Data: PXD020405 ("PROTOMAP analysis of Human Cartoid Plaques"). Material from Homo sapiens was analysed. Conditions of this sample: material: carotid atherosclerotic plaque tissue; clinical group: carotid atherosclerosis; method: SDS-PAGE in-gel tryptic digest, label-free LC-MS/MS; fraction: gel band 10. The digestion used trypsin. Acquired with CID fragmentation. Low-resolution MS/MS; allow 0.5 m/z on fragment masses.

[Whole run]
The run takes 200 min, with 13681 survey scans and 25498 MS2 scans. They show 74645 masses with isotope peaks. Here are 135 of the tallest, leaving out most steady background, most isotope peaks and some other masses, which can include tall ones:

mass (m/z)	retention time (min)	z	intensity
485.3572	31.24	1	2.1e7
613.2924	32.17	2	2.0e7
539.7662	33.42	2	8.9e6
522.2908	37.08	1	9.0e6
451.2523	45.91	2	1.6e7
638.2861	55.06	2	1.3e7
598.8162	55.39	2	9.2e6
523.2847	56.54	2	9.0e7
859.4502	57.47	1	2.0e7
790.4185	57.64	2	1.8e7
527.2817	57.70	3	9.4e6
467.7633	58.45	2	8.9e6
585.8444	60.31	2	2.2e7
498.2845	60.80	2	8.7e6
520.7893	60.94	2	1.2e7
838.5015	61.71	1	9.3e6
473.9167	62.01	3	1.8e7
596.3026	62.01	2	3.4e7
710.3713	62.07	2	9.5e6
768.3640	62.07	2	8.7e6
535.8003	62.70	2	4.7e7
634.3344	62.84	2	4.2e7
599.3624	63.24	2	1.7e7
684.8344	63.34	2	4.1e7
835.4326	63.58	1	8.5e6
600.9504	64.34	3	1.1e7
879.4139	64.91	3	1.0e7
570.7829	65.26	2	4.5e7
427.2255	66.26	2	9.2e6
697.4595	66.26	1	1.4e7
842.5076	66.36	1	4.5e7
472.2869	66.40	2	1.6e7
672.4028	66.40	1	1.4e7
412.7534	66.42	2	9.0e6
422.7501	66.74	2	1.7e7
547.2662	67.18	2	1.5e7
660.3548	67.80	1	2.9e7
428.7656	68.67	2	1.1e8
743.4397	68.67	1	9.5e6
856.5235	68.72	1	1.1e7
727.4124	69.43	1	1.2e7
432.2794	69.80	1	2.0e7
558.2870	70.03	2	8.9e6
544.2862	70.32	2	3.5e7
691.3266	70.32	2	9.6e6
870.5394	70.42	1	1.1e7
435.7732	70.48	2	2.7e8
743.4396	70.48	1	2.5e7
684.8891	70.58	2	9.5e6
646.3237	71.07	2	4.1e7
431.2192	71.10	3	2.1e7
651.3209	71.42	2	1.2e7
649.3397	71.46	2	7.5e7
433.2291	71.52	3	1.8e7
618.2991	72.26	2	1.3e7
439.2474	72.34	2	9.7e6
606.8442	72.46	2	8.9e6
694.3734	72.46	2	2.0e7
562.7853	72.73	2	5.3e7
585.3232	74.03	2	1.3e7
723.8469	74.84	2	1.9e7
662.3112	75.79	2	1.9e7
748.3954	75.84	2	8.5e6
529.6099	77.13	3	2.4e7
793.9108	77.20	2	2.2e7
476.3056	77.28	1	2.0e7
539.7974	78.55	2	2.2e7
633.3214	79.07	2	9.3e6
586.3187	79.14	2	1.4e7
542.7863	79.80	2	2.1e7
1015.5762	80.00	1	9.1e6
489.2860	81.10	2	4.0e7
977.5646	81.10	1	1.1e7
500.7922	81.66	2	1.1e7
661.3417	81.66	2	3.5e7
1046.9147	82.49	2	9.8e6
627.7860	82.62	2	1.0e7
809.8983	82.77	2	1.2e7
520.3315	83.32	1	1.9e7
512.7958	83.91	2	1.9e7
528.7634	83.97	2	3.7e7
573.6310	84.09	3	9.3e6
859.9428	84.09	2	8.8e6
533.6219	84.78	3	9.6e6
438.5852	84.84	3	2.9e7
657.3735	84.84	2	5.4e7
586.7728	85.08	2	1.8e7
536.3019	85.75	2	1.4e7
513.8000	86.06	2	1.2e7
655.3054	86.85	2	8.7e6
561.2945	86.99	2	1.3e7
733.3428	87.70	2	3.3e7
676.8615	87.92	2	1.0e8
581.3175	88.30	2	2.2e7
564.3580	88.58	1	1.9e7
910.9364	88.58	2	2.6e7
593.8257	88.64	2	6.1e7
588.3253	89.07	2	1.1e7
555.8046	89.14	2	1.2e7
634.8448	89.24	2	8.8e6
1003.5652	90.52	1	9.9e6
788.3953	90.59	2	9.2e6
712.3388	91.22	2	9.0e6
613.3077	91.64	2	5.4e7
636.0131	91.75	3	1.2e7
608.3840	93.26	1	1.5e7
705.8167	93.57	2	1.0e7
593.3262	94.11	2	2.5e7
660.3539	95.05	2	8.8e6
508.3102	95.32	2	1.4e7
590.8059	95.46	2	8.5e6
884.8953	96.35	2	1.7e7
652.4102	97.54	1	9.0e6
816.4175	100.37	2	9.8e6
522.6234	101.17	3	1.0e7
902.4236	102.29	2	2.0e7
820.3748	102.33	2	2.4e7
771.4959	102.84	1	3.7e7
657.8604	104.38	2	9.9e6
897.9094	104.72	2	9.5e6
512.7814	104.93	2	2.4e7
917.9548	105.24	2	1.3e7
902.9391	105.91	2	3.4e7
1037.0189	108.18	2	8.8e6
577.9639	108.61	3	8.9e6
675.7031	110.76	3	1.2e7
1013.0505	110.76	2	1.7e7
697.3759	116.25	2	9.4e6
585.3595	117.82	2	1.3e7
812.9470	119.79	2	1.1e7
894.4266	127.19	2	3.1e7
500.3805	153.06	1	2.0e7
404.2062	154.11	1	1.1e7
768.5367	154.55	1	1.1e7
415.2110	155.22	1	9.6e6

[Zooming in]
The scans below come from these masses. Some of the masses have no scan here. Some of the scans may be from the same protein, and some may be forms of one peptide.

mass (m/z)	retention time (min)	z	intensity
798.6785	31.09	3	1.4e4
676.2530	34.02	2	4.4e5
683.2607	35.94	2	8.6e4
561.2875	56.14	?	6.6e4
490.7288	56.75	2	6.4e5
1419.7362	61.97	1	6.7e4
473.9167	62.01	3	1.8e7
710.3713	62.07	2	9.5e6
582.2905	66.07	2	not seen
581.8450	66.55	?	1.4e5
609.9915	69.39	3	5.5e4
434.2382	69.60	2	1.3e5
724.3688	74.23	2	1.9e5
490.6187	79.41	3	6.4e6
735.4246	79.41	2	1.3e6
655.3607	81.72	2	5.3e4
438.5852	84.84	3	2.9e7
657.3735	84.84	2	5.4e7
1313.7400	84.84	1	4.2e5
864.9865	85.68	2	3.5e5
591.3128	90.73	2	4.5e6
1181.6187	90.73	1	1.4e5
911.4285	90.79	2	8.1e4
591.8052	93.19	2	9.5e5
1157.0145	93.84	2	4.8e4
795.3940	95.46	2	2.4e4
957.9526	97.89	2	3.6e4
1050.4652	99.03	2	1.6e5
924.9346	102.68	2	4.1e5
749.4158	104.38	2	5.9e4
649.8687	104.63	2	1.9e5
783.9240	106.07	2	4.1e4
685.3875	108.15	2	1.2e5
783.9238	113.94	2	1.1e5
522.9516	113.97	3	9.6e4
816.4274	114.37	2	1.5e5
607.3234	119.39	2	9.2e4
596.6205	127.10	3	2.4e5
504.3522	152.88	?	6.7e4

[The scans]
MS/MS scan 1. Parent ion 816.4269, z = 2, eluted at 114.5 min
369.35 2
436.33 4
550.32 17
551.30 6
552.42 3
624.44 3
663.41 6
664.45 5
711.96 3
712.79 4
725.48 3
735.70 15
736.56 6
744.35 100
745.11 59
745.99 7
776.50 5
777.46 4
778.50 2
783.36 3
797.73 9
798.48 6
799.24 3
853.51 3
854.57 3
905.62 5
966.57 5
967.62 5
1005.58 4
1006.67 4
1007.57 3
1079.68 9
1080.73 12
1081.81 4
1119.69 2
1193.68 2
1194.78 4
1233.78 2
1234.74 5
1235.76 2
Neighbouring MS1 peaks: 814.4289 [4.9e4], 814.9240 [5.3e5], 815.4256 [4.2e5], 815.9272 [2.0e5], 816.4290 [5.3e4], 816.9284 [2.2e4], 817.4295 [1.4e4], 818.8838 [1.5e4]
Peak identities:
  551.30 y4
  552.42 y4 iso1
  664.45 y5
  777.46 y6
  778.50 y6 iso1
  905.62 y7
  1006.67 y8
  1007.57 y8 iso1
  1119.69 y9
  1234.74 y10
  1235.76 y10 iso1
Rank 1: AAPGTDLTKLLNDM[Oxidation]R [very high, 99%]
Source protein: Keratin, type I cytoskeletal 24 (KRT24, Q2M2I5) (or a close relative), a common contaminant

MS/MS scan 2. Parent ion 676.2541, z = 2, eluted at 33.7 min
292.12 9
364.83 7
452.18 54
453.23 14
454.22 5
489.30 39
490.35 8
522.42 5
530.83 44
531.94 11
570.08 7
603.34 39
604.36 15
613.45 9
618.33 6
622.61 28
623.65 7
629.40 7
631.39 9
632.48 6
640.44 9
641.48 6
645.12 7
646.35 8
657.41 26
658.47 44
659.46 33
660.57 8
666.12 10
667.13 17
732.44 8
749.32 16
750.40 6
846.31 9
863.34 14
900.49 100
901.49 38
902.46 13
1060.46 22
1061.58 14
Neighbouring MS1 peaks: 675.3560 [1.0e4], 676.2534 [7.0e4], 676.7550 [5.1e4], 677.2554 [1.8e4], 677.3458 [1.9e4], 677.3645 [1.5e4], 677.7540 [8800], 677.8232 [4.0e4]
Peak identities:
  292.12 b2
  452.18 b3
  453.23 b3 iso1
  489.30 y4
  490.35 y4 iso1
  530.83 y9 2+
  603.34 y5
  604.36 y5 iso1
  667.13 parent-H2O 2+
  732.44 y6
  749.32 b6
  750.40 b6 iso1
  846.31 b7-NH3
  863.34 b7
  900.49 y8
  901.49 y8 iso1
  1060.46 y9
  1061.58 y9 iso1
Rank 1: C[Carbamidomethyl]MC[Carbamidomethyl]PAENPGC[Carbamidomethyl]R [very high, 99%]
Source protein: Fibulin-5 (FBLN5, Q9UBX5)

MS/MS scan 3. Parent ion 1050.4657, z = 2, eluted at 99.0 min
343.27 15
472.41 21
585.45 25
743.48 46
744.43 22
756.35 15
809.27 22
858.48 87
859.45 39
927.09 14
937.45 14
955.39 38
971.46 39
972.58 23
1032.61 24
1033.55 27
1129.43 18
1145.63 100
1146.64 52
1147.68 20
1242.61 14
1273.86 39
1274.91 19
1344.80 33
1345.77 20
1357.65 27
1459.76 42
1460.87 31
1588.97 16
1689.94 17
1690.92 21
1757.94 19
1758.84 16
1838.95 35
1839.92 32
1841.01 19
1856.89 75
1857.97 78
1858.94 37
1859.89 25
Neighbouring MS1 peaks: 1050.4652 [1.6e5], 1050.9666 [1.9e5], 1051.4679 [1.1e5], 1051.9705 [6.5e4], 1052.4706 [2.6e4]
Peak identities:
  343.27 y3
  472.41 y4
  585.45 y5
  743.48 y7
  744.43 y7 iso1
  756.35 b6
  809.27 b7-H2O
  858.48 y8
  859.45 y8 iso1
  927.09 y16 2+
  937.45 b8-H2O
  955.39 b8
  971.46 y9
  972.58 y9 iso1
  1129.43 b9
  1145.63 y10
  1146.64 y10 iso1
  1242.61 b10
  1273.86 y11
  1274.91 y11 iso1
  1344.80 y12
  1345.77 y12 iso1
  1357.65 b11
  1459.76 y13
  1460.87 y13 iso1
  1588.97 y14
  1689.94 y15
  1690.92 y15 iso1
  1757.94 b15
  1758.84 b15 iso1
  1856.89 b16
  1857.97 b16 iso1
Rank 1: C[Carbamidomethyl]SYTEDAQC[Propionamide]IDGTIEVPK [high, 90%]
Source protein: Beta-2-glycoprotein 1 (APOH, P02749)

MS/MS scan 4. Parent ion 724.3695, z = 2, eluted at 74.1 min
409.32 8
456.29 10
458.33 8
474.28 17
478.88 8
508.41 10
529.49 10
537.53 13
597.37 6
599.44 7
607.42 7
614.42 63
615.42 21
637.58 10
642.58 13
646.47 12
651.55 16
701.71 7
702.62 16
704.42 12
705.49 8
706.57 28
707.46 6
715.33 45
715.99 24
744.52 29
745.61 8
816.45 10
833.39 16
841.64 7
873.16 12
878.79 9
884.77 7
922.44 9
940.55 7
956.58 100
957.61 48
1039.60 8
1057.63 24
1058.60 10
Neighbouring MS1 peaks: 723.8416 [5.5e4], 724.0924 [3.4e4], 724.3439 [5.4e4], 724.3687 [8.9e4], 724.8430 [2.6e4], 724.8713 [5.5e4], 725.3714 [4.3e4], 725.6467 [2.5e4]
Peak identities:
  409.32 y3
  474.28 b4-H2O
  478.88 y8 2+
  508.41 y4
  529.49 y9 2+
  607.42 y5
  637.58 b11 2+ or y11-H2O 2+
  646.47 y11 2+
  704.42 b6
  715.33 parent-H2O 2+
  744.52 y6
  745.61 y6 iso1
  922.44 b8-H2O
  940.55 b8
  956.58 y8
  957.61 y8 iso1
  1057.63 y9
  1058.60 y9 iso1
Rank 1: [Formyl]-KSFTPDHVVYAR [moderate, 80%]; else K[Formyl]SFTPDHVVYAR [very low, 10%]
Too few site-determining ions to place the modification firmly.
Source protein: Caveolae-associated protein 1 (CAVIN1, Q6NZI2)

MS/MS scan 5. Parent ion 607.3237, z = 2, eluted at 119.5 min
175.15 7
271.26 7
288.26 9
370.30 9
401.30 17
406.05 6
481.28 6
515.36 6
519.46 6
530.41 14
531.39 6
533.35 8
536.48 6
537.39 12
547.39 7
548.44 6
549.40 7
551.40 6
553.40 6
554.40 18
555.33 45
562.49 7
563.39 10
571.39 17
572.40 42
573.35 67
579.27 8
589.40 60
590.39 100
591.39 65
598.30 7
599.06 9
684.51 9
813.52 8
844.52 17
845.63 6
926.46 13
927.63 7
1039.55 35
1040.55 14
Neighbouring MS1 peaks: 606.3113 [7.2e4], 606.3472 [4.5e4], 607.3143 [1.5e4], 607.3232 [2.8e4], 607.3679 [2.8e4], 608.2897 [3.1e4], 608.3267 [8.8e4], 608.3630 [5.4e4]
Peak identities:
  175.15 y1
  288.26 y2
  370.30 b3
  401.30 y3
  530.41 y4
  531.39 y4 iso1
  598.30 parent-H2O 2+
  684.51 b6
  813.52 b7
  844.52 y7
  845.63 y7 iso1
  926.46 b8
  927.63 b8 iso1
  1039.55 b9
  1040.55 b9 iso1
Rank 1: [Formyl]-LEVNEAELLR [high, 85%]; else something else [very low, 15%]
Source protein: Caveolae-associated protein 1 (CAVIN1, Q6NZI2)

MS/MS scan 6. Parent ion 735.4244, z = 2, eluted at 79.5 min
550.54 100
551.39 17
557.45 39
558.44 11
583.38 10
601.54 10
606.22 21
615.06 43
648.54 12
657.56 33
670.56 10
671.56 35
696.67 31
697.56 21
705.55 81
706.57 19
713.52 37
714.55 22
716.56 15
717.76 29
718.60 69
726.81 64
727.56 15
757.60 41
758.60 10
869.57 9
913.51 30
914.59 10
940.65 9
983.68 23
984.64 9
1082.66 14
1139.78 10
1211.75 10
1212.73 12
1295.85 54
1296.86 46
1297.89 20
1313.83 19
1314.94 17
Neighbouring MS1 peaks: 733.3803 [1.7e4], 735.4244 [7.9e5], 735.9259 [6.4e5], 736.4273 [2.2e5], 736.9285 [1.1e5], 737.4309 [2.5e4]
Peak identities:
  550.54 y9 2+
  557.45 y4
  558.44 y4 iso1
  615.06 y10 2+
  648.54 b11 2+
  671.56 y11 2+
  713.52 b6
  714.55 b6 iso1
  726.81 parent-H2O 2+
  757.60 y6
  758.60 y6 iso1
  869.57 y7-NH3
  913.51 b8
  914.59 b8 iso1
  983.68 y8-NH3
  984.64 y8-NH3 iso1
  1082.66 y9-NH3
  1139.78 b10
  1211.75 y10-NH3
  1295.85 b11
  1296.86 b11 iso1
Rank 1: KLEVNEAELLRR [very high, 99%]
Source protein: Caveolae-associated protein 1 (CAVIN1, Q6NZI2)

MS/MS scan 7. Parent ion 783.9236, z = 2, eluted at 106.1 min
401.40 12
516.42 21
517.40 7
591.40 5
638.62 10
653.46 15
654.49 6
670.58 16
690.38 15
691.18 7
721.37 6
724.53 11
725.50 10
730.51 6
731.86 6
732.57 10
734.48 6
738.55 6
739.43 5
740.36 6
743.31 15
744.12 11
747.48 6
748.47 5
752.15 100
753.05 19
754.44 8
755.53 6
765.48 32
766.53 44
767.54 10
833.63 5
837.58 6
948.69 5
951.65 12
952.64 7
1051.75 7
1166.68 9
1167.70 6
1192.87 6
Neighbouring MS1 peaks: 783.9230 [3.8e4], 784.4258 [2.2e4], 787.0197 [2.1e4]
Peak identities:
  401.40 y3
  516.42 y4
  517.40 y4 iso1
  653.46 y5
  654.49 y5 iso1
  670.58 y11 2+
  724.53 y6
  730.51 b6
  837.58 y7
  951.65 y8
  952.64 y8 iso1
  1051.75 b9
  1166.68 b10
  1167.70 b10 iso1
  1192.87 y10
Rank 1: NLM[Oxidation]QLNLAHN[Deamidated]ILR [very high, 99%]
Source protein: Prolargin (PRELP, P51888)

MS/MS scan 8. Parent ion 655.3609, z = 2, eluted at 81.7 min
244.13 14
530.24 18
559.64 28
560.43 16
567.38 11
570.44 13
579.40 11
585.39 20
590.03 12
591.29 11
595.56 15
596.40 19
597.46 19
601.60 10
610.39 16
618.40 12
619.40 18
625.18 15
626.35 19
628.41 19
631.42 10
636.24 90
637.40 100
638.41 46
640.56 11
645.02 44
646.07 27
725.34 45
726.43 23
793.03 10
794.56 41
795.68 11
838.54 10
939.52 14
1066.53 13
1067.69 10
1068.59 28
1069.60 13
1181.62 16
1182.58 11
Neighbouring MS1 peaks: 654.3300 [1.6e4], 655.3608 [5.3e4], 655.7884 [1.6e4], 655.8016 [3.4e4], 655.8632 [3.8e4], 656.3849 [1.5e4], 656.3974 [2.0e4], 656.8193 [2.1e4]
Peak identities:
  567.38 b5-H2O
  585.39 b5
  591.29 y10 2+
  628.41 y5
  725.34 y6
  726.43 y6 iso1
  838.54 y7
  939.52 y8
  1068.59 y9
  1069.60 y9 iso1
  1181.62 y10
  1182.58 y10 iso1
Rank 1: KIETIPNGYFK [very high, 99%]
Source protein: Prolargin (PRELP, P51888)

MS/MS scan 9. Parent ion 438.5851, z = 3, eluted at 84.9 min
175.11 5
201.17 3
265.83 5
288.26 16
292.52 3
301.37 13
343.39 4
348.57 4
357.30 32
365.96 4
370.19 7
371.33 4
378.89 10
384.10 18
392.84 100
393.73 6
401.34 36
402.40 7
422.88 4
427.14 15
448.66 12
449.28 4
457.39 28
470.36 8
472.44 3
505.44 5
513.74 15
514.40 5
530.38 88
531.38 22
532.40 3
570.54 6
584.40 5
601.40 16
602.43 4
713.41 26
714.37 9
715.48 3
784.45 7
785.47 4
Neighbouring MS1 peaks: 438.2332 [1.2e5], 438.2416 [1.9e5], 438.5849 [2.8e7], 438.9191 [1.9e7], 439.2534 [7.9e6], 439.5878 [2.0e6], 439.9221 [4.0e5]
Relative to scan 6, this peptide measures about 156.10 Da lighter. Recurring here: scan 6's b6. Shifted by that mass, divided by the ion's charge: that scan's b11 2+ to 570.54 (b10 2+ here), y4 to 401.34 (y3 here), y6 to 601.40 (y5 here), y9 2+ to 472.44 (y8 2+ here).
Peak identities:
  175.11 y1
  201.17 y3 2+
  265.83 y4 2+
  288.26 y2
  301.37 y5 2+
  357.30 b6 2+
  365.96 y6 2+
  392.84 b7 2+
  401.34 y3
  402.40 y3 iso1
  422.88 y7 2+
  448.66 b8-H2O 2+ or b8-NH3 2+
  457.39 b8 2+
  470.36 b4
  472.44 y8 2+
  513.74 b9 2+
  530.38 y4
  531.38 y4 iso1
  570.54 b10 2+
  601.40 y5
  602.43 y5 iso1
  713.41 b6
  714.37 b6 iso1
  784.45 b7
  785.47 b7 iso1
Rank 1: KLEVNEAELLR [very high, 99%]
Source protein: Caveolae-associated protein 1 (CAVIN1, Q6NZI2)

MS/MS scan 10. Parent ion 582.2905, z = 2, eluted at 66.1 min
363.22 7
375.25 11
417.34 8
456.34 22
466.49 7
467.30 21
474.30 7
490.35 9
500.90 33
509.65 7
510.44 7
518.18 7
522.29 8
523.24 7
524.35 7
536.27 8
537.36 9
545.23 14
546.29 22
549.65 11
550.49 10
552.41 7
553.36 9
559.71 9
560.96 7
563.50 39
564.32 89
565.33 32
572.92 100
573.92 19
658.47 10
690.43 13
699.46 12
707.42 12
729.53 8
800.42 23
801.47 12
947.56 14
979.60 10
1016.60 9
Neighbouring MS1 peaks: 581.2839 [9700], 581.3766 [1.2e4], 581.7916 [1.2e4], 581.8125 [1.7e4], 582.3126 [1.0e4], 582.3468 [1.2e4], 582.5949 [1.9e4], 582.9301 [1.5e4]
Peak identities:
  375.25 y3
  456.34 b4-H2O or y4-H2O
  490.35 y8 2+
  572.92 parent-H2O 2+
  690.43 y6 or b6
  979.60 y8
Rank 1: ALDC[Propionamide]SEVTVR [moderate, 65%]; else GSSMTDGAPLVK as its M+1 isotope [very low, 5%]; else something else [very low, 30%]
More than one sequence is compatible with the scan.
Source protein: Nicotinate phosphoribosyltransferase (NAPRT, Q6XQN6), if the peptide is right

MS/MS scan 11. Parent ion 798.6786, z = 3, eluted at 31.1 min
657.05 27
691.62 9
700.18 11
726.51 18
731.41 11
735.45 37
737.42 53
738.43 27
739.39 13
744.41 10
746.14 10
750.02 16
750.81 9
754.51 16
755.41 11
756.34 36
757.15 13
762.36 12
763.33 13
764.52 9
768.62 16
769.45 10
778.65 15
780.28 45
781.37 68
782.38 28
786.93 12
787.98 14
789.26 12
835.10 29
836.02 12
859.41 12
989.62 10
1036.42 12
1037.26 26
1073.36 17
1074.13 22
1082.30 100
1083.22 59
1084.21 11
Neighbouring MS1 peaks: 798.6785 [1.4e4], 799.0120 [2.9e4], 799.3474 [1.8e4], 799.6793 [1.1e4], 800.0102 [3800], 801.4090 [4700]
Peak identities:
  657.05 y11 2+
  737.42 y18 3+
  756.34 y19 3+
  762.36 y7
  768.62 b12 2+
  778.65 y13 2+
  835.10 y14 2+
  859.41 y8
  1036.42 y17 2+
  1082.30 b18 2+ or b9
Rank 1: KGHC[Carbamidomethyl]QDINEC[Carbamidomethyl]RHPGTC[Carbamidomethyl]PDGR [high, 90%]
Source protein: Latent-transforming growth factor beta-binding protein 2 (LTBP2, Q14767)

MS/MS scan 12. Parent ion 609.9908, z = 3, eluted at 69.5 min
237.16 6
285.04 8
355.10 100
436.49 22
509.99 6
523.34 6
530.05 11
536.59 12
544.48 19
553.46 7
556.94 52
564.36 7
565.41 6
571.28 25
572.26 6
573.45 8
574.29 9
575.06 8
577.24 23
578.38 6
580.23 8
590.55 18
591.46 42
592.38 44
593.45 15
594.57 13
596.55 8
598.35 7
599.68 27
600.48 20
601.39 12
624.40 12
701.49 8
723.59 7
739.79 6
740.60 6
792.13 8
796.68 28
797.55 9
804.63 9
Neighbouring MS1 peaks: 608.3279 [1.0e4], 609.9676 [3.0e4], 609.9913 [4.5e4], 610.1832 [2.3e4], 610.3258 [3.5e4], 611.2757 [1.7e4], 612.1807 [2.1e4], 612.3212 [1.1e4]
Peak identities:
  237.16 b2
  509.99 b9 2+
  544.48 b10-H2O 2+
  553.46 b10 2+
  571.28 b15 3+ or y15-H2O 3+
  577.24 y15 3+
  624.40 y5 or b5
  739.79 y13 2+
  792.13 b14 2+
  796.68 y14 2+
Rank 1: VHIHHPPEASVQIHQV [low, 60%]; else something else [low, 40%]
Source protein: Latent-transforming growth factor beta-binding protein 2 (LTBP2, Q14767), if the peptide is right

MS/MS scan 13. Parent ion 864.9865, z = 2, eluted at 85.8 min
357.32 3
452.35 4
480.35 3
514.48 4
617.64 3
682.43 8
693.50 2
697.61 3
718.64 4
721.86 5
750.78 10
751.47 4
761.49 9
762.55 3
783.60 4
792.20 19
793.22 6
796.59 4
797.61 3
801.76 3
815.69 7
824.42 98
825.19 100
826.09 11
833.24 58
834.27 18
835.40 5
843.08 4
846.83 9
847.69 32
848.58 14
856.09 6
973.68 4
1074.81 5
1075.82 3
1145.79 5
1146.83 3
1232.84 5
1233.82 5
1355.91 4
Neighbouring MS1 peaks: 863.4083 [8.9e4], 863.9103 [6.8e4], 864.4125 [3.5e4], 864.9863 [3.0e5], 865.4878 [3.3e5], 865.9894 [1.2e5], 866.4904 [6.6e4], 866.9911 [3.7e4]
Peak identities:
  357.32 y3
  480.35 b5-NH3
  750.78 y14 2+
  761.49 y6
  762.55 y6 iso1
  792.20 b15 2+ or y15-H2O 2+
  856.09 parent-H2O 2+
  973.68 y8
  1074.81 y9
  1075.82 y9 iso1
  1145.79 y10
  1146.83 y10 iso1
  1232.84 y11
  1233.82 y11 iso1
  1355.91 b13-NH3
Rank 1: QTGPISATLVM[Oxidation]TRPIK [high, 90%]
Source protein: Fibulin-5 (FBLN5, Q9UBX5)

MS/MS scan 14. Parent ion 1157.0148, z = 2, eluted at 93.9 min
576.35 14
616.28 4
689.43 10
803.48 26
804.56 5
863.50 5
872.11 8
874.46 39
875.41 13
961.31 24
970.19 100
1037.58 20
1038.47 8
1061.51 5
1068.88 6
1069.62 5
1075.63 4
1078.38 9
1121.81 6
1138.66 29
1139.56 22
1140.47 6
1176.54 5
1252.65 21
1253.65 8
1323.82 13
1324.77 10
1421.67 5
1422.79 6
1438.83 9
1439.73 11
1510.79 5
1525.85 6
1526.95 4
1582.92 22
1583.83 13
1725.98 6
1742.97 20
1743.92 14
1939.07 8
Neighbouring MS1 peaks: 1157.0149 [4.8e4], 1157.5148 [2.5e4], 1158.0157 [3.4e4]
Peak identities:
  576.35 y4
  689.43 y5
  803.48 y6
  804.56 y6 iso1
  872.11 y15 2+
  874.46 y7
  875.41 b9
  970.19 y17 2+
  1037.58 y8
  1038.47 y8 iso1
  1061.51 b11
  1078.38 y19 2+
  1138.66 y9
  1139.56 y9 iso1
  1252.65 y10
  1253.65 y10 iso1
  1323.82 y11
  1324.77 y11 iso1
  1422.79 b14-NH3
  1438.83 y12
  1439.73 b14
  1510.79 b15
  1525.85 y13
  1526.95 y13 iso1
  1582.92 y14
  1583.83 y14 iso1
  1742.97 y15
  1743.92 y15 iso1
  1939.07 y17
Rank 1: ASSEPVC[Carbamidomethyl]GSDANTYANLC[Carbamidomethyl]QLR [very high, 99%]
Source protein: Serine protease HTRA1 (HTRA1, Q92743)

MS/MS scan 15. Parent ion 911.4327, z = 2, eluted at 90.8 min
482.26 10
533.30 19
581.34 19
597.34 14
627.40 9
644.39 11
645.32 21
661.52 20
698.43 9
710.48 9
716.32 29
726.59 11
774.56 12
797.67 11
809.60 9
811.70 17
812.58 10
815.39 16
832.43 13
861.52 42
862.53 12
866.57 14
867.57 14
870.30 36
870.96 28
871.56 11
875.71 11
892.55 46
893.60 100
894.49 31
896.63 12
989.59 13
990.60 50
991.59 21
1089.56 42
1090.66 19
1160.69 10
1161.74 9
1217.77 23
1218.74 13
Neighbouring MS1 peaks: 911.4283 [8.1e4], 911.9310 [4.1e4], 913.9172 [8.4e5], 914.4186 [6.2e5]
Peak identities:
  533.30 y5
  644.39 y6-NH3 or b6-H2O
  645.32 b6-NH3
  661.52 y6
  716.32 b7-NH3
  774.56 y7
  815.39 b8-NH3
  832.43 b8
  861.52 y8
  862.53 y8 iso1
  990.60 y9
  991.59 y9 iso1
  1089.56 y10
  1090.66 y10 iso1
  1160.69 y11
  1161.74 y11 iso1
  1217.77 y12
  1218.74 y12 iso1
Rank 1: QAEM[Oxidation]EGAVQ[Deamidated]SIQGELSK [very high, 98%]
Source protein: Caveolae-associated protein 1 (CAVIN1, Q6NZI2)

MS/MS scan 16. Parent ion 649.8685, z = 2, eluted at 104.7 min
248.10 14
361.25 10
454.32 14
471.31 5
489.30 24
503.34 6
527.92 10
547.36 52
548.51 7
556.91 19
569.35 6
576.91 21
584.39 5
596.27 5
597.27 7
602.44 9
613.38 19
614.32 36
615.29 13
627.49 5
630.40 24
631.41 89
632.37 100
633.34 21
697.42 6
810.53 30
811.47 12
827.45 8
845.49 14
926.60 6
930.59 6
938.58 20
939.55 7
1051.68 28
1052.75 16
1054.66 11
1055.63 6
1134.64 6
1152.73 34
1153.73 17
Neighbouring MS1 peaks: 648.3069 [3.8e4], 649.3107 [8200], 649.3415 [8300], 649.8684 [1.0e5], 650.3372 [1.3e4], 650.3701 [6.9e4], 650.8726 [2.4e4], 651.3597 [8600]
Peak identities:
  248.10 y2
  361.25 y3
  454.32 b5
  471.31 y4-H2O
  489.30 y4
  569.35 b6
  584.39 y5-H2O
  602.44 y5
  697.42 b7
  810.53 b8
  811.47 b8 iso1
  827.45 y7-H2O
  845.49 y7
  926.60 y8-H2O
  938.58 b9
  939.55 b9 iso1
  1051.68 b10
  1052.75 b10 iso1
  1054.66 y10-H2O
  1134.64 b11-H2O
  1152.73 b11
  1153.73 b11 iso1
Rank 1: IIGAVDQIQLTQ [very high, 99%]
Source protein: Caveolae-associated protein 1 (CAVIN1, Q6NZI2)

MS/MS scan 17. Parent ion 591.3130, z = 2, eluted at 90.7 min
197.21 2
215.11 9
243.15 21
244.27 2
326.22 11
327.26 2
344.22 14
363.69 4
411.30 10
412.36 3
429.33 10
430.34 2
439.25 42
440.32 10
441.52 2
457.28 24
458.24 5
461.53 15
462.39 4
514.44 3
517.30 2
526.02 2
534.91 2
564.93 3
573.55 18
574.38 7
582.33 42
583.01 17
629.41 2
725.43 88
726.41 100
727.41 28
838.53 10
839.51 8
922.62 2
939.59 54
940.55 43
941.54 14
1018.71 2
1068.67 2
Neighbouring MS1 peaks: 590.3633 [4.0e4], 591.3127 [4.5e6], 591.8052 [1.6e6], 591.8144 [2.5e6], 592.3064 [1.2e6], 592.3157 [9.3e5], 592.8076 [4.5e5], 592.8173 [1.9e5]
Relative to scan 8, the neutral mass is about 128.10 Da lighter. Shared peaks include scan 8's y6, y7, y8 and y9.
Peak identities:
  215.11 a2
  243.15 b2
  326.22 b3-H2O
  344.22 b3
  429.33 a4
  439.25 y3-H2O or b4-H2O
  457.28 y3 or b4
  461.53 y8-H2O 2+
  514.44 y4
  526.02 y9-H2O 2+
  534.91 y9 2+
  582.33 parent-H2O 2+
  725.43 y6
  838.53 y7
  922.62 y8-NH3
  939.59 y8
  1068.67 y9
Rank 1: IETIPNGYFK [very high, 99%]
Source protein: Prolargin (PRELP, P51888)

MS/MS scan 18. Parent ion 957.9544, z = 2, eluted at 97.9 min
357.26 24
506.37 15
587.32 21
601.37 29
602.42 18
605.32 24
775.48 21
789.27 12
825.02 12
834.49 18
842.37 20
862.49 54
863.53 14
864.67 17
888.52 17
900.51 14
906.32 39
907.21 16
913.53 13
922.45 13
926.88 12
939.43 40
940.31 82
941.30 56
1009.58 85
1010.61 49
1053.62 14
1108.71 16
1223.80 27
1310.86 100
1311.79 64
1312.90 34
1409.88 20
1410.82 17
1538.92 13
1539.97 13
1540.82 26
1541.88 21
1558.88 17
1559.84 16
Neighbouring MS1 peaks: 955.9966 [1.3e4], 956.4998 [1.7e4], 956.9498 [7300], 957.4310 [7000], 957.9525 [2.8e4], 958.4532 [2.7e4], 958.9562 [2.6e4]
Peak identities:
  357.26 y3
  506.37 b4
  587.32 b5-H2O
  605.32 b5
  775.48 y7
  789.27 b7-H2O
  825.02 y15-H2O 2+
  862.49 y8
  863.53 y8 iso1
  888.52 b8-H2O
  906.32 b8
  907.21 b8 iso1
  1009.58 y9
  1010.61 y9 iso1
  1053.62 b9
  1108.71 y10
  1223.80 y11
  1310.86 y12
  1311.79 y12 iso1
  1409.88 y13
  1410.82 y13 iso1
  1538.92 y14
  1539.97 y14 iso1
  1540.82 b14-H2O
  1541.88 b14-H2O iso1
  1558.88 b14
  1559.84 b14 iso1
Rank 1: M[Oxidation]TQEVSDVFSDTTTPIK [very high, 99%]
Source protein: Vinculin (VCL, P18206)

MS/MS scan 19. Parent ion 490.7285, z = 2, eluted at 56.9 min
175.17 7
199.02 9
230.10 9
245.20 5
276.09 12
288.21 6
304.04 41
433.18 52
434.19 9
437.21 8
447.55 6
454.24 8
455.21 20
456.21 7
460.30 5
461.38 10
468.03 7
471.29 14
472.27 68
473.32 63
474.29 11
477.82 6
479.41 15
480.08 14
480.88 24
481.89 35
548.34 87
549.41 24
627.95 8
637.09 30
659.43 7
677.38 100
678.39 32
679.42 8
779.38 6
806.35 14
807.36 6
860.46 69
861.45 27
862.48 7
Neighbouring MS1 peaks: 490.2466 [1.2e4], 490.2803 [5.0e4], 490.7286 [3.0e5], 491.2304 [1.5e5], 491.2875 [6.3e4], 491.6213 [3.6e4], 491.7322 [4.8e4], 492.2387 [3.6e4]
Peak identities:
  175.17 y1
  276.09 a2
  288.21 y2
  304.04 b2
  433.18 b3
  434.19 b3 iso1
  481.89 parent-H2O 2+
  548.34 y4
  549.41 y4 iso1
  659.43 y5-H2O
  677.38 y5
  678.39 y5 iso1
  806.35 b6 or y6
Rank 1: C[Propionamide]EEPYLR [moderate, 70%]; else something else [very low, 30%]
Source protein: Fibulin-5 (FBLN5, Q9UBX5), if the peptide is right

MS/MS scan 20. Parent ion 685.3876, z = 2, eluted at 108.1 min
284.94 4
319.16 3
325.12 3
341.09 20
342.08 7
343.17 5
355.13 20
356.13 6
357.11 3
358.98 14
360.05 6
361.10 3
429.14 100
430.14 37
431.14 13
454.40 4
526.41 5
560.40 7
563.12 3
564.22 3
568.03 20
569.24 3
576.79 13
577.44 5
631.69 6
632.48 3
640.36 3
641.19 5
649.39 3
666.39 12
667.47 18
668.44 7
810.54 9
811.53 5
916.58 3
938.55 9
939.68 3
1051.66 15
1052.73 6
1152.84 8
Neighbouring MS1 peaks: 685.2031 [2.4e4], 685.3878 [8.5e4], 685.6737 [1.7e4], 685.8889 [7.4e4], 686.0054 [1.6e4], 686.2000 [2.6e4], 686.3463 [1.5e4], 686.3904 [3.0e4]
Compared with scan 16, this peptide measures about 71.04 Da heavier. Shared peaks include scan 16's b5, b8, b9, b10 and b11. Moved by the same mass: scan 16's y2 to 319.16 (y3 here), y4 to 560.40 (y5 here), y7 to 916.58 (y8 here).
Peak identities:
  319.16 y3
  355.13 b4
  356.13 b4 iso1
  454.40 b5
  560.40 y5
  810.54 b8
  811.53 b8 iso1
  916.58 y8
  938.55 b9
  939.68 b9 iso1
  1051.66 b10
  1052.73 b10 iso1
  1152.84 b11
Rank 1: IIGAVDQIQLTQA [high, 90%]
Source protein: Caveolae-associated protein 1 (CAVIN1, Q6NZI2)

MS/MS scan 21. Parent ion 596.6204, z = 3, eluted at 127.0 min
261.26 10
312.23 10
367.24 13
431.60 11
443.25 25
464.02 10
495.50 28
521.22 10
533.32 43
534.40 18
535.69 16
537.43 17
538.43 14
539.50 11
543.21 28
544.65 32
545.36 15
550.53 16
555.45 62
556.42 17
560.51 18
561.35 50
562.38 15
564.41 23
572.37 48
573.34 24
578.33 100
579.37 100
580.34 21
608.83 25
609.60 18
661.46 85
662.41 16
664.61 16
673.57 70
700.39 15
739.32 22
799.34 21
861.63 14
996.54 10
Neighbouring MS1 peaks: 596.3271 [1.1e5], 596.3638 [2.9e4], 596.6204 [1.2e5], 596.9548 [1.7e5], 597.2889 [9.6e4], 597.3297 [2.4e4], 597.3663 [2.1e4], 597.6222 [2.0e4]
Compared with scan 15, this peptide measures about 34.01 Da lighter. Shared peaks include that scan's y5, y6 and y8.
Peak identities:
  312.23 b3
  431.60 y8 2+
  443.25 b4
  495.50 y9 2+
  533.32 y5
  534.40 y5 iso1
  544.65 y10 2+
  555.45 b11-H2O 2+
  564.41 b11 2+
  572.37 b5
  608.83 y12 2+
  661.46 y6
  662.41 y6 iso1
  664.61 y13-H2O 2+
  673.57 y13 2+
  700.39 b7
  739.32 y14 2+
  799.34 b8
  861.63 y8
Rank 1: [Gln->pyro-Glu]-QAEMEGAVQSIQGELSK [very high, 99%]
Source protein: Caveolae-associated protein 1 (CAVIN1, Q6NZI2)

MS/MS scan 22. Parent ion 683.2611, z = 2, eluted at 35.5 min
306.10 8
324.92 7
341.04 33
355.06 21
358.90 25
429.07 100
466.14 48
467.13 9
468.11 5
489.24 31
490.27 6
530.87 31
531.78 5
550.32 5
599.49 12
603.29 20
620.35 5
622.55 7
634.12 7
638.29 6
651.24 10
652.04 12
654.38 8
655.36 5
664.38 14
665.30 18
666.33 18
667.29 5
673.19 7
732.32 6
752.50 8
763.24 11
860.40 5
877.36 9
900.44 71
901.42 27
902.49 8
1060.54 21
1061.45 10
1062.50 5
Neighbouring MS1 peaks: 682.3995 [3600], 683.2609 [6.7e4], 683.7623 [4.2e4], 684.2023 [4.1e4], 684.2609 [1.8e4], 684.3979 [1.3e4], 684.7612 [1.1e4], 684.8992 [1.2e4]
Against scan 2, this peptide measures about 14.01 Da heavier. Recurring here: scan 2's y4, y5, y6, y8, y9 and y9 2+. Moved by the same mass: scan 2's b2 to 306.10, b3 to 466.14, b6 to 763.24, b7 to 877.36.
Peak identities:
  306.10 b2
  466.14 b3
  467.13 b3 iso1
  489.24 y4
  490.27 y4 iso1
  530.87 y9 2+
  603.29 y5
  634.12 b5
  732.32 y6
  763.24 b6
  860.40 b7-NH3
  877.36 b7
  900.44 y8
  901.42 y8 iso1
  1060.54 y9
  1061.45 y9 iso1
Rank 1: C[Propionamide]MC[Carbamidomethyl]PAENPGC[Carbamidomethyl]R [moderate, 75%]; else something else [very low, 25%]
Source protein: Fibulin-5 (FBLN5, Q9UBX5), if the peptide is right

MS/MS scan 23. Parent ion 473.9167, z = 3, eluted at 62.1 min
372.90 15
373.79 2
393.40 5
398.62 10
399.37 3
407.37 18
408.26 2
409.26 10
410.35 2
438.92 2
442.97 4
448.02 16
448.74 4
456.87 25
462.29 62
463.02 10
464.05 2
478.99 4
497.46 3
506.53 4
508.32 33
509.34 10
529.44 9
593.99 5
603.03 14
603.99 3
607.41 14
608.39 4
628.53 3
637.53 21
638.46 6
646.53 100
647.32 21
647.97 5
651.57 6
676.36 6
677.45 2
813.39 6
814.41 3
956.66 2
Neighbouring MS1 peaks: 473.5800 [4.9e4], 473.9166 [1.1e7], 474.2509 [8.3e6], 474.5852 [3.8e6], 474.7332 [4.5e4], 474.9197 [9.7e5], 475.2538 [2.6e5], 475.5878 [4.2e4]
Peak identities:
  372.90 y6 2+
  407.37 b7 2+
  409.26 y3
  410.35 y3 iso1
  448.02 b8-H2O 2+
  456.87 b8 2+
  478.99 y8 2+
  506.53 b9 2+
  508.32 y4
  509.34 y4 iso1
  529.44 y9 2+
  603.03 y10 2+
  607.41 y5
  608.39 y5 iso1
  637.53 y11-H2O 2+
  646.53 y11 2+
  676.36 b6
  677.45 b6 iso1
  813.39 b7
  814.41 b7 iso1
  956.66 y8
Rank 1: KSFTPDHVVYAR [very high, 99%]
Source protein: Caveolae-associated protein 1 (CAVIN1, Q6NZI2)

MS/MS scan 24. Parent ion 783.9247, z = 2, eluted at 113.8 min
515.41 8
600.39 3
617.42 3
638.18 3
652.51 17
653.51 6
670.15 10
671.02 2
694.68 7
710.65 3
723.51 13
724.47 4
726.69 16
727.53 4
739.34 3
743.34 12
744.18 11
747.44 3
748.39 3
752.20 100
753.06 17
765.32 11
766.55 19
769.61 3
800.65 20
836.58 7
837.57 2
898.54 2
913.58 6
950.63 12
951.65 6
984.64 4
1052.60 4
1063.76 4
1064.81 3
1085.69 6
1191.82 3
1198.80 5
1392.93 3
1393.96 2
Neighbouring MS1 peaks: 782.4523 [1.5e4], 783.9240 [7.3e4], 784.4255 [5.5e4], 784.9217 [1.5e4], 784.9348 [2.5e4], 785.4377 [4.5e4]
Peak identities:
  515.41 y4
  600.39 b5-NH3
  617.42 b5
  652.51 y5
  653.51 y5 iso1
  670.15 y11 2+
  723.51 y6
  724.47 y6 iso1
  726.69 y12 2+
  836.58 y7
  837.57 y7 iso1
  898.54 b8-NH3
  950.63 y8
  951.65 y8 iso1
  1052.60 b9
  1063.76 y9
  1064.81 y9 iso1
  1191.82 y10
  1392.93 b12
  1393.96 b12 iso1
Rank 1: N[Deamidated]LM[Oxidation]QLNLAHNILR [high, 90%]; else NLM[Oxidation]Q[Deamidated]LNLAHNILR [very low, 5%]
Too few site-determining ions to place the modification firmly.
Source protein: Prolargin (PRELP, P51888)

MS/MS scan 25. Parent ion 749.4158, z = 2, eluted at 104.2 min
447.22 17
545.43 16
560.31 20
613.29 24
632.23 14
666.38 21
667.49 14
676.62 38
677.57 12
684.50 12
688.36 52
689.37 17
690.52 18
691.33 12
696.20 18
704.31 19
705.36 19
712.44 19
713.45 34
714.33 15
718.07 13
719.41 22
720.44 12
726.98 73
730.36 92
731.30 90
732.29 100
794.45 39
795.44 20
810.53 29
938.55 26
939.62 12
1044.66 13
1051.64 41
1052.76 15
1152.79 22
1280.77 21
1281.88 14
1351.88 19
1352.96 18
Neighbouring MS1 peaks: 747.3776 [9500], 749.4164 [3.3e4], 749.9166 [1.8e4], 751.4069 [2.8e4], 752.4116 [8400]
Compared with scan 20, the neutral mass is about 128.06 Da heavier. Recurring here: scan 20's b8, b9, b10 and b11. Shifted by that mass: scan 20's y3 to 447.22 (y4 here), y5 to 688.36 (y6 here), y8 to 1044.66 (y9 here).
Peak identities:
  447.22 y4
  560.31 y5
  688.36 y6
  689.37 y6 iso1
  810.53 b8
  938.55 b9
  939.62 b9 iso1
  1044.66 y9
  1051.64 b10
  1052.76 b10 iso1
  1152.79 b11
  1280.77 b12
  1281.88 b12 iso1
  1351.88 b13
  1352.96 b13 iso1
Rank 1: IIGAVDQIQLTQAQ [very high, 99%]
Source protein: Caveolae-associated protein 1 (CAVIN1, Q6NZI2)

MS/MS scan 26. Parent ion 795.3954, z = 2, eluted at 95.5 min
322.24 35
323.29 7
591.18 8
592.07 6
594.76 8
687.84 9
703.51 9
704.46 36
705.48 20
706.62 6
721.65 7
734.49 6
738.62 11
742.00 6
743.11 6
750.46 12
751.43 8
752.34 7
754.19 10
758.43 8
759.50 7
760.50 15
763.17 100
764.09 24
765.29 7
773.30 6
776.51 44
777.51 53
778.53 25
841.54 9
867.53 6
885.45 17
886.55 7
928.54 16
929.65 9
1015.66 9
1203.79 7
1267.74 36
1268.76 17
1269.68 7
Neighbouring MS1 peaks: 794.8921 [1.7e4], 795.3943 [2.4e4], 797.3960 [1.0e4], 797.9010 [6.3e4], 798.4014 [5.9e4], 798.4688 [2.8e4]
Peak identities:
  322.24 y2
  594.76 y10 2+
  687.84 y12 2+
  704.46 y6
  705.48 y6 iso1
  738.62 y13 2+
  841.54 y7
  867.53 b8-H2O
  885.45 b8
  886.55 b8 iso1
  928.54 y8
  929.65 y8 iso1
  1267.74 b12
  1268.76 b12 iso1
Rank 1: LTADM[Oxidation]ISHPLGDFR as its M+1 isotope [very high, 99%]
Source protein: Cdc42 effector protein 1 (CDC42EP1, Q00587)

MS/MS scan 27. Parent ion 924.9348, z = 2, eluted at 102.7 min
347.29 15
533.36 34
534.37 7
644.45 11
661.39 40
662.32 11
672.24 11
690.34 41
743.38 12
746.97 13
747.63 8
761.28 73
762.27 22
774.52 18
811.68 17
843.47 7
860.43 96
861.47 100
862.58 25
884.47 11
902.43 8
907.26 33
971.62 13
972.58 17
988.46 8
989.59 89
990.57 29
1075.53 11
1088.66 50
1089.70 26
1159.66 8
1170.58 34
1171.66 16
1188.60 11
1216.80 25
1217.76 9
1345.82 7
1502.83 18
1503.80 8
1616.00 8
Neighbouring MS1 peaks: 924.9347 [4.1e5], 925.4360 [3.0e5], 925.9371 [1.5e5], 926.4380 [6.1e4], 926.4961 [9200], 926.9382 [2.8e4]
Against scan 15, this peptide measures about 27.00 Da heavier. Recurring here: scan 15's y5, y6, y7 and y8.
Peak identities:
  347.29 y3
  533.36 y5
  534.37 y5 iso1
  644.45 y6-NH3
  661.39 y6
  672.24 b6-H2O
  690.34 b6
  743.38 b7-H2O
  746.97 y14 2+
  761.28 b7
  762.27 b7 iso1
  774.52 y7
  811.68 y15 2+
  860.43 b8
  861.47 y8
  862.58 y8 iso1
  971.62 y9-H2O
  972.58 y9-NH3
  988.46 b9
  989.59 y9
  990.57 y9 iso1
  1075.53 b10
  1088.66 y10
  1089.70 y10 iso1
  1159.66 y11
  1170.58 b11-H2O
  1171.66 b11-H2O iso1
  1188.60 b11
  1216.80 y12
  1217.76 y12 iso1
  1345.82 y13
  1502.83 b14
  1503.80 b14 iso1
Rank 1: [Formyl]-QAEM[Oxidation]EGAVQSIQGELSK [high, 90%]
Source protein: Caveolae-associated protein 1 (CAVIN1, Q6NZI2)

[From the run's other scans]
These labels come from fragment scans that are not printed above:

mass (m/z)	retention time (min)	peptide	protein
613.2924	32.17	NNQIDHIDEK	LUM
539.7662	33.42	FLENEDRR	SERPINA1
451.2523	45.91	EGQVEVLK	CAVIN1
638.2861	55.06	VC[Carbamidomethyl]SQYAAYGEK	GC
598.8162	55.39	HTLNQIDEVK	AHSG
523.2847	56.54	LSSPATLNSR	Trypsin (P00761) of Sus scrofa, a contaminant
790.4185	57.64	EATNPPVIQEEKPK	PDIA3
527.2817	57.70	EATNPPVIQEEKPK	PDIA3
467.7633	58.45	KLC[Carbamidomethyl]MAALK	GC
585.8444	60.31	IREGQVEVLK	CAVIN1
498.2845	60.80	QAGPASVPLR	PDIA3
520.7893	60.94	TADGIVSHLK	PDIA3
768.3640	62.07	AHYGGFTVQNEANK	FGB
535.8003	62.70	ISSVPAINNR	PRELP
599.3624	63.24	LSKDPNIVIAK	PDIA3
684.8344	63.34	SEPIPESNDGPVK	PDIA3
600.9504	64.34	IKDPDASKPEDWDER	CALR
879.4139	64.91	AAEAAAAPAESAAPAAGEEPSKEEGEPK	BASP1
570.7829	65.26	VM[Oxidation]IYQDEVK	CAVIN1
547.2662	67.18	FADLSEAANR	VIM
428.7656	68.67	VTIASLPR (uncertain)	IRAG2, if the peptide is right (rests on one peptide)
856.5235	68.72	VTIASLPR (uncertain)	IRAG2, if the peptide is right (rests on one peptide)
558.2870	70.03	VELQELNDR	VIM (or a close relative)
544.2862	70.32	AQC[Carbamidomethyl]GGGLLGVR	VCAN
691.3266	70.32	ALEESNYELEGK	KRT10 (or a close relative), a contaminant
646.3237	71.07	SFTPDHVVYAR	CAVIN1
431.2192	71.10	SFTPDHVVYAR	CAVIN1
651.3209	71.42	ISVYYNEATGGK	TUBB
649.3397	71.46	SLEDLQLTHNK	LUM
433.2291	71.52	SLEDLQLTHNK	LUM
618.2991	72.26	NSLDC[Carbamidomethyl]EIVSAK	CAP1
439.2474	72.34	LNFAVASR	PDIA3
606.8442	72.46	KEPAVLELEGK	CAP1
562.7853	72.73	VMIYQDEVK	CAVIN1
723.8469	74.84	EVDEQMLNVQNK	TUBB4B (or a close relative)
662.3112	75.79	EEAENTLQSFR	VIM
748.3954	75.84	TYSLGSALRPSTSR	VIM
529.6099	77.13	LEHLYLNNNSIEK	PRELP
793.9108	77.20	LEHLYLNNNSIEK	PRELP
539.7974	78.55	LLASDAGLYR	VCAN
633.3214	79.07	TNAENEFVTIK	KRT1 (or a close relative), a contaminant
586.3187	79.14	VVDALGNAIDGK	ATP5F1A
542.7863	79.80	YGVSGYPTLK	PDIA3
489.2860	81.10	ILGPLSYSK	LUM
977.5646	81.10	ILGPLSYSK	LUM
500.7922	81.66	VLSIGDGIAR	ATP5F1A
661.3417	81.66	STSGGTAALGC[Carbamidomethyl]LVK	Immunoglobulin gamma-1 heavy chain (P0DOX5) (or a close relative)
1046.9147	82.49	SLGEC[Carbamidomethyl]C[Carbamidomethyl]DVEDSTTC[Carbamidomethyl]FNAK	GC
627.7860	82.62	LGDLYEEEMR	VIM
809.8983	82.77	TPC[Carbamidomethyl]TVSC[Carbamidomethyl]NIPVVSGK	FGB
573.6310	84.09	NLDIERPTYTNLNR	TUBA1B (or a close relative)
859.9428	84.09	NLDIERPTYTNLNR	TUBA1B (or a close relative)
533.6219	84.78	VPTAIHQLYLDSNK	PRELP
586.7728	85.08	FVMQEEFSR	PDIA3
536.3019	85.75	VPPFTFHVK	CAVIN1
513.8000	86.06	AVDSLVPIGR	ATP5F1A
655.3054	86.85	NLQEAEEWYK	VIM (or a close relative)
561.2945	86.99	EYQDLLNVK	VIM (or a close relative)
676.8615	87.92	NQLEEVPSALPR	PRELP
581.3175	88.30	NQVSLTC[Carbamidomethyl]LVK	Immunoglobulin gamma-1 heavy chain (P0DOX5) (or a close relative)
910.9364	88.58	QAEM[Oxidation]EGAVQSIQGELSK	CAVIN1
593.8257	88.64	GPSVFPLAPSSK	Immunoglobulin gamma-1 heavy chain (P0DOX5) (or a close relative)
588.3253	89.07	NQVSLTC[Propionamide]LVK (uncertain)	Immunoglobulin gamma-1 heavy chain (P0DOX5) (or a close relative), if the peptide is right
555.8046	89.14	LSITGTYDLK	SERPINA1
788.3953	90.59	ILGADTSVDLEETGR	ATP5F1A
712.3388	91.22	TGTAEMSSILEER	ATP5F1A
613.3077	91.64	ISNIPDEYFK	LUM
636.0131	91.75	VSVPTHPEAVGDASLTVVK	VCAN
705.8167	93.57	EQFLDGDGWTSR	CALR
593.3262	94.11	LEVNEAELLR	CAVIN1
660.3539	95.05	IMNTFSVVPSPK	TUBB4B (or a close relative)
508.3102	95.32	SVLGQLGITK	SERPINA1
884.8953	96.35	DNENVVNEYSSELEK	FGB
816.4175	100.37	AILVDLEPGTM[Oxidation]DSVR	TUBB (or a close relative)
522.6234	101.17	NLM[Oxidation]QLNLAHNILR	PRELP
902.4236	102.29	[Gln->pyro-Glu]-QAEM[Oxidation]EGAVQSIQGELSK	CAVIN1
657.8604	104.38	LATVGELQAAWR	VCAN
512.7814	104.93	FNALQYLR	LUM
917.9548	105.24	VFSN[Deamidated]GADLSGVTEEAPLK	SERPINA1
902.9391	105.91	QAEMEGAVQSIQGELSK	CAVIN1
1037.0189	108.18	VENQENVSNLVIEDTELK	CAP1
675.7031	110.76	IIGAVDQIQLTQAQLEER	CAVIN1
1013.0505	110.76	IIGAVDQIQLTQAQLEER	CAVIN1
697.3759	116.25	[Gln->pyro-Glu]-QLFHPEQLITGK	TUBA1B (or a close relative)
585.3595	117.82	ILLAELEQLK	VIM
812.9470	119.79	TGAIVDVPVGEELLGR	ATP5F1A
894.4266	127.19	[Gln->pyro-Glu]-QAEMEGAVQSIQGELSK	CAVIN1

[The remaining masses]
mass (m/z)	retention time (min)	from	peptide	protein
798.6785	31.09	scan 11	KGHC[Carbamidomethyl]QDINEC[Carbamidomethyl]RHPGTC[Carbamidomethyl]PDGR	LTBP2
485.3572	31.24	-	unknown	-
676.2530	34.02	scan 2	C[Carbamidomethyl]MC[Carbamidomethyl]PAENPGC[Carbamidomethyl]R	FBLN5
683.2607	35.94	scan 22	C[Propionamide]MC[Carbamidomethyl]PAENPGC[Carbamidomethyl]R (uncertain)	FBLN5, if the peptide is right
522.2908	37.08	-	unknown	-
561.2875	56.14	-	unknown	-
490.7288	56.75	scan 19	C[Propionamide]EEPYLR (uncertain)	FBLN5, if the peptide is right
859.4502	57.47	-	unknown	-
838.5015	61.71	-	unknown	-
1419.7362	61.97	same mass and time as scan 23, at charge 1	KSFTPDHVVYAR	CAVIN1
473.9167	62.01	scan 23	KSFTPDHVVYAR	CAVIN1
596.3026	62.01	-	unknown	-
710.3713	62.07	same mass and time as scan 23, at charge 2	KSFTPDHVVYAR	CAVIN1
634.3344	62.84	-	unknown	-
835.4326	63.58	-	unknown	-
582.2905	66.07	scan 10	ALDC[Propionamide]SEVTVR (uncertain)	NAPRT, if the peptide is right
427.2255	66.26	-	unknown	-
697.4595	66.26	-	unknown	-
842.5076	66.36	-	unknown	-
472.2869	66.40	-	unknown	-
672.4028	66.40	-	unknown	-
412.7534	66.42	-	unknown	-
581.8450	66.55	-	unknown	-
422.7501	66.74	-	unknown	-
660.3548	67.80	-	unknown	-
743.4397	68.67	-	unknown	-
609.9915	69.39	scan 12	VHIHHPPEASVQIHQV (uncertain)	LTBP2, if the peptide is right
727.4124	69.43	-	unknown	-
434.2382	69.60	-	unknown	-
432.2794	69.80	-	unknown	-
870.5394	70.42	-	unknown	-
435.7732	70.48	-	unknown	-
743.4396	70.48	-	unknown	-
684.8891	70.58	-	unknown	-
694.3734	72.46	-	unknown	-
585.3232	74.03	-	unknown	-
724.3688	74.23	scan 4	[Formyl]-KSFTPDHVVYAR (site uncertain)	CAVIN1
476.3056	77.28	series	probably a PEG-type polymer or detergent, in a series 44.026 Da apart in neutral mass	-
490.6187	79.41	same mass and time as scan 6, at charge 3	KLEVNEAELLRR	CAVIN1
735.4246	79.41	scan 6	KLEVNEAELLRR	CAVIN1
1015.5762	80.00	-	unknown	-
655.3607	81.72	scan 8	KIETIPNGYFK	PRELP
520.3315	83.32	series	probably a PEG-type polymer or detergent, in a series 44.026 Da apart in neutral mass	-
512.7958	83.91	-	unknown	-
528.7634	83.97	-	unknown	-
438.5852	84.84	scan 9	KLEVNEAELLR	CAVIN1
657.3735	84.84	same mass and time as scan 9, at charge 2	KLEVNEAELLR	CAVIN1
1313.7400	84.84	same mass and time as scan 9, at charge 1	KLEVNEAELLR	CAVIN1
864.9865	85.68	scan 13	QTGPISATLVM[Oxidation]TRPIK	FBLN5
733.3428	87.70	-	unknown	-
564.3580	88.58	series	probably a PEG-type polymer or detergent, in a series 44.026 Da apart in neutral mass	-
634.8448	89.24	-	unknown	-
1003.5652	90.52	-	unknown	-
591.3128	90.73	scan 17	IETIPNGYFK	PRELP
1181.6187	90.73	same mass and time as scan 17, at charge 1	IETIPNGYFK	PRELP
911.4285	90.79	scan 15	QAEM[Oxidation]EGAVQ[Deamidated]SIQGELSK	CAVIN1
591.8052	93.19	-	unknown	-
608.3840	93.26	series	probably a PEG-type polymer or detergent, in a series 44.026 Da apart in neutral mass	-
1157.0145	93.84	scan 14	ASSEPVC[Carbamidomethyl]GSDANTYANLC[Carbamidomethyl]QLR	HTRA1
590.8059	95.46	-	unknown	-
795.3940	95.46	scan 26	LTADM[Oxidation]ISHPLGDFR as its M+1 isotope	CDC42EP1
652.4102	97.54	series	probably a PEG-type polymer or detergent, in a series 44.026 Da apart in neutral mass	-
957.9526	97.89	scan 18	M[Oxidation]TQEVSDVFSDTTTPIK	VCL
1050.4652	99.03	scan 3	C[Carbamidomethyl]SYTEDAQC[Propionamide]IDGTIEVPK	APOH
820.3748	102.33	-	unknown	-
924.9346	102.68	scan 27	[Formyl]-QAEM[Oxidation]EGAVQSIQGELSK	CAVIN1
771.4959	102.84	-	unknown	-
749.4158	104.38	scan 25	IIGAVDQIQLTQAQ	CAVIN1
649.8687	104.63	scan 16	IIGAVDQIQLTQ	CAVIN1
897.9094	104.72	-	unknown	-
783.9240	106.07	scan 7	NLM[Oxidation]QLNLAHN[Deamidated]ILR	PRELP
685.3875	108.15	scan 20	IIGAVDQIQLTQA	CAVIN1
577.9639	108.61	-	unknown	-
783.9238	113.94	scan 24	N[Deamidated]LM[Oxidation]QLNLAHNILR (site uncertain)	PRELP
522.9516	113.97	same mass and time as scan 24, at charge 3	N[Deamidated]LM[Oxidation]QLNLAHNILR (site uncertain)	PRELP
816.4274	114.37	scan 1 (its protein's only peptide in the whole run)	AAPGTDLTKLLNDM[Oxidation]R	KRT24 (or a close relative), a contaminant (rests on one peptide)
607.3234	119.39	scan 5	[Formyl]-LEVNEAELLR	CAVIN1
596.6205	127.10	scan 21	[Gln->pyro-Glu]-QAEMEGAVQSIQGELSK	CAVIN1
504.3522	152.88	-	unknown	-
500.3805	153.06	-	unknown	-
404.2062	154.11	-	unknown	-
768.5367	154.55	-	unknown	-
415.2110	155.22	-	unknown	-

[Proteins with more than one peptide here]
- Scans 2 and 13: 2 peptides of Fibulin-5 (FBLN5, Q9UBX5). These scans cover residues 332-342 and 396-411 of its 448 residues. Scans 19 and 22 may belong here too.
- Scans 4, 5, 6, 9, 15, 16, 20, 21, 23, 25 and 27: 8 peptides of Caveolae-associated protein 1 (CAVIN1, Q6NZI2). These scans cover residues 61-74, 79-95, 137-148 and 299-310 of its 390 residues.
- Scans 7, 8, 17 and 24: 3 peptides of Prolargin (PRELP, P51888). These scans cover residues 222-234 and 253-263 of its 382 residues.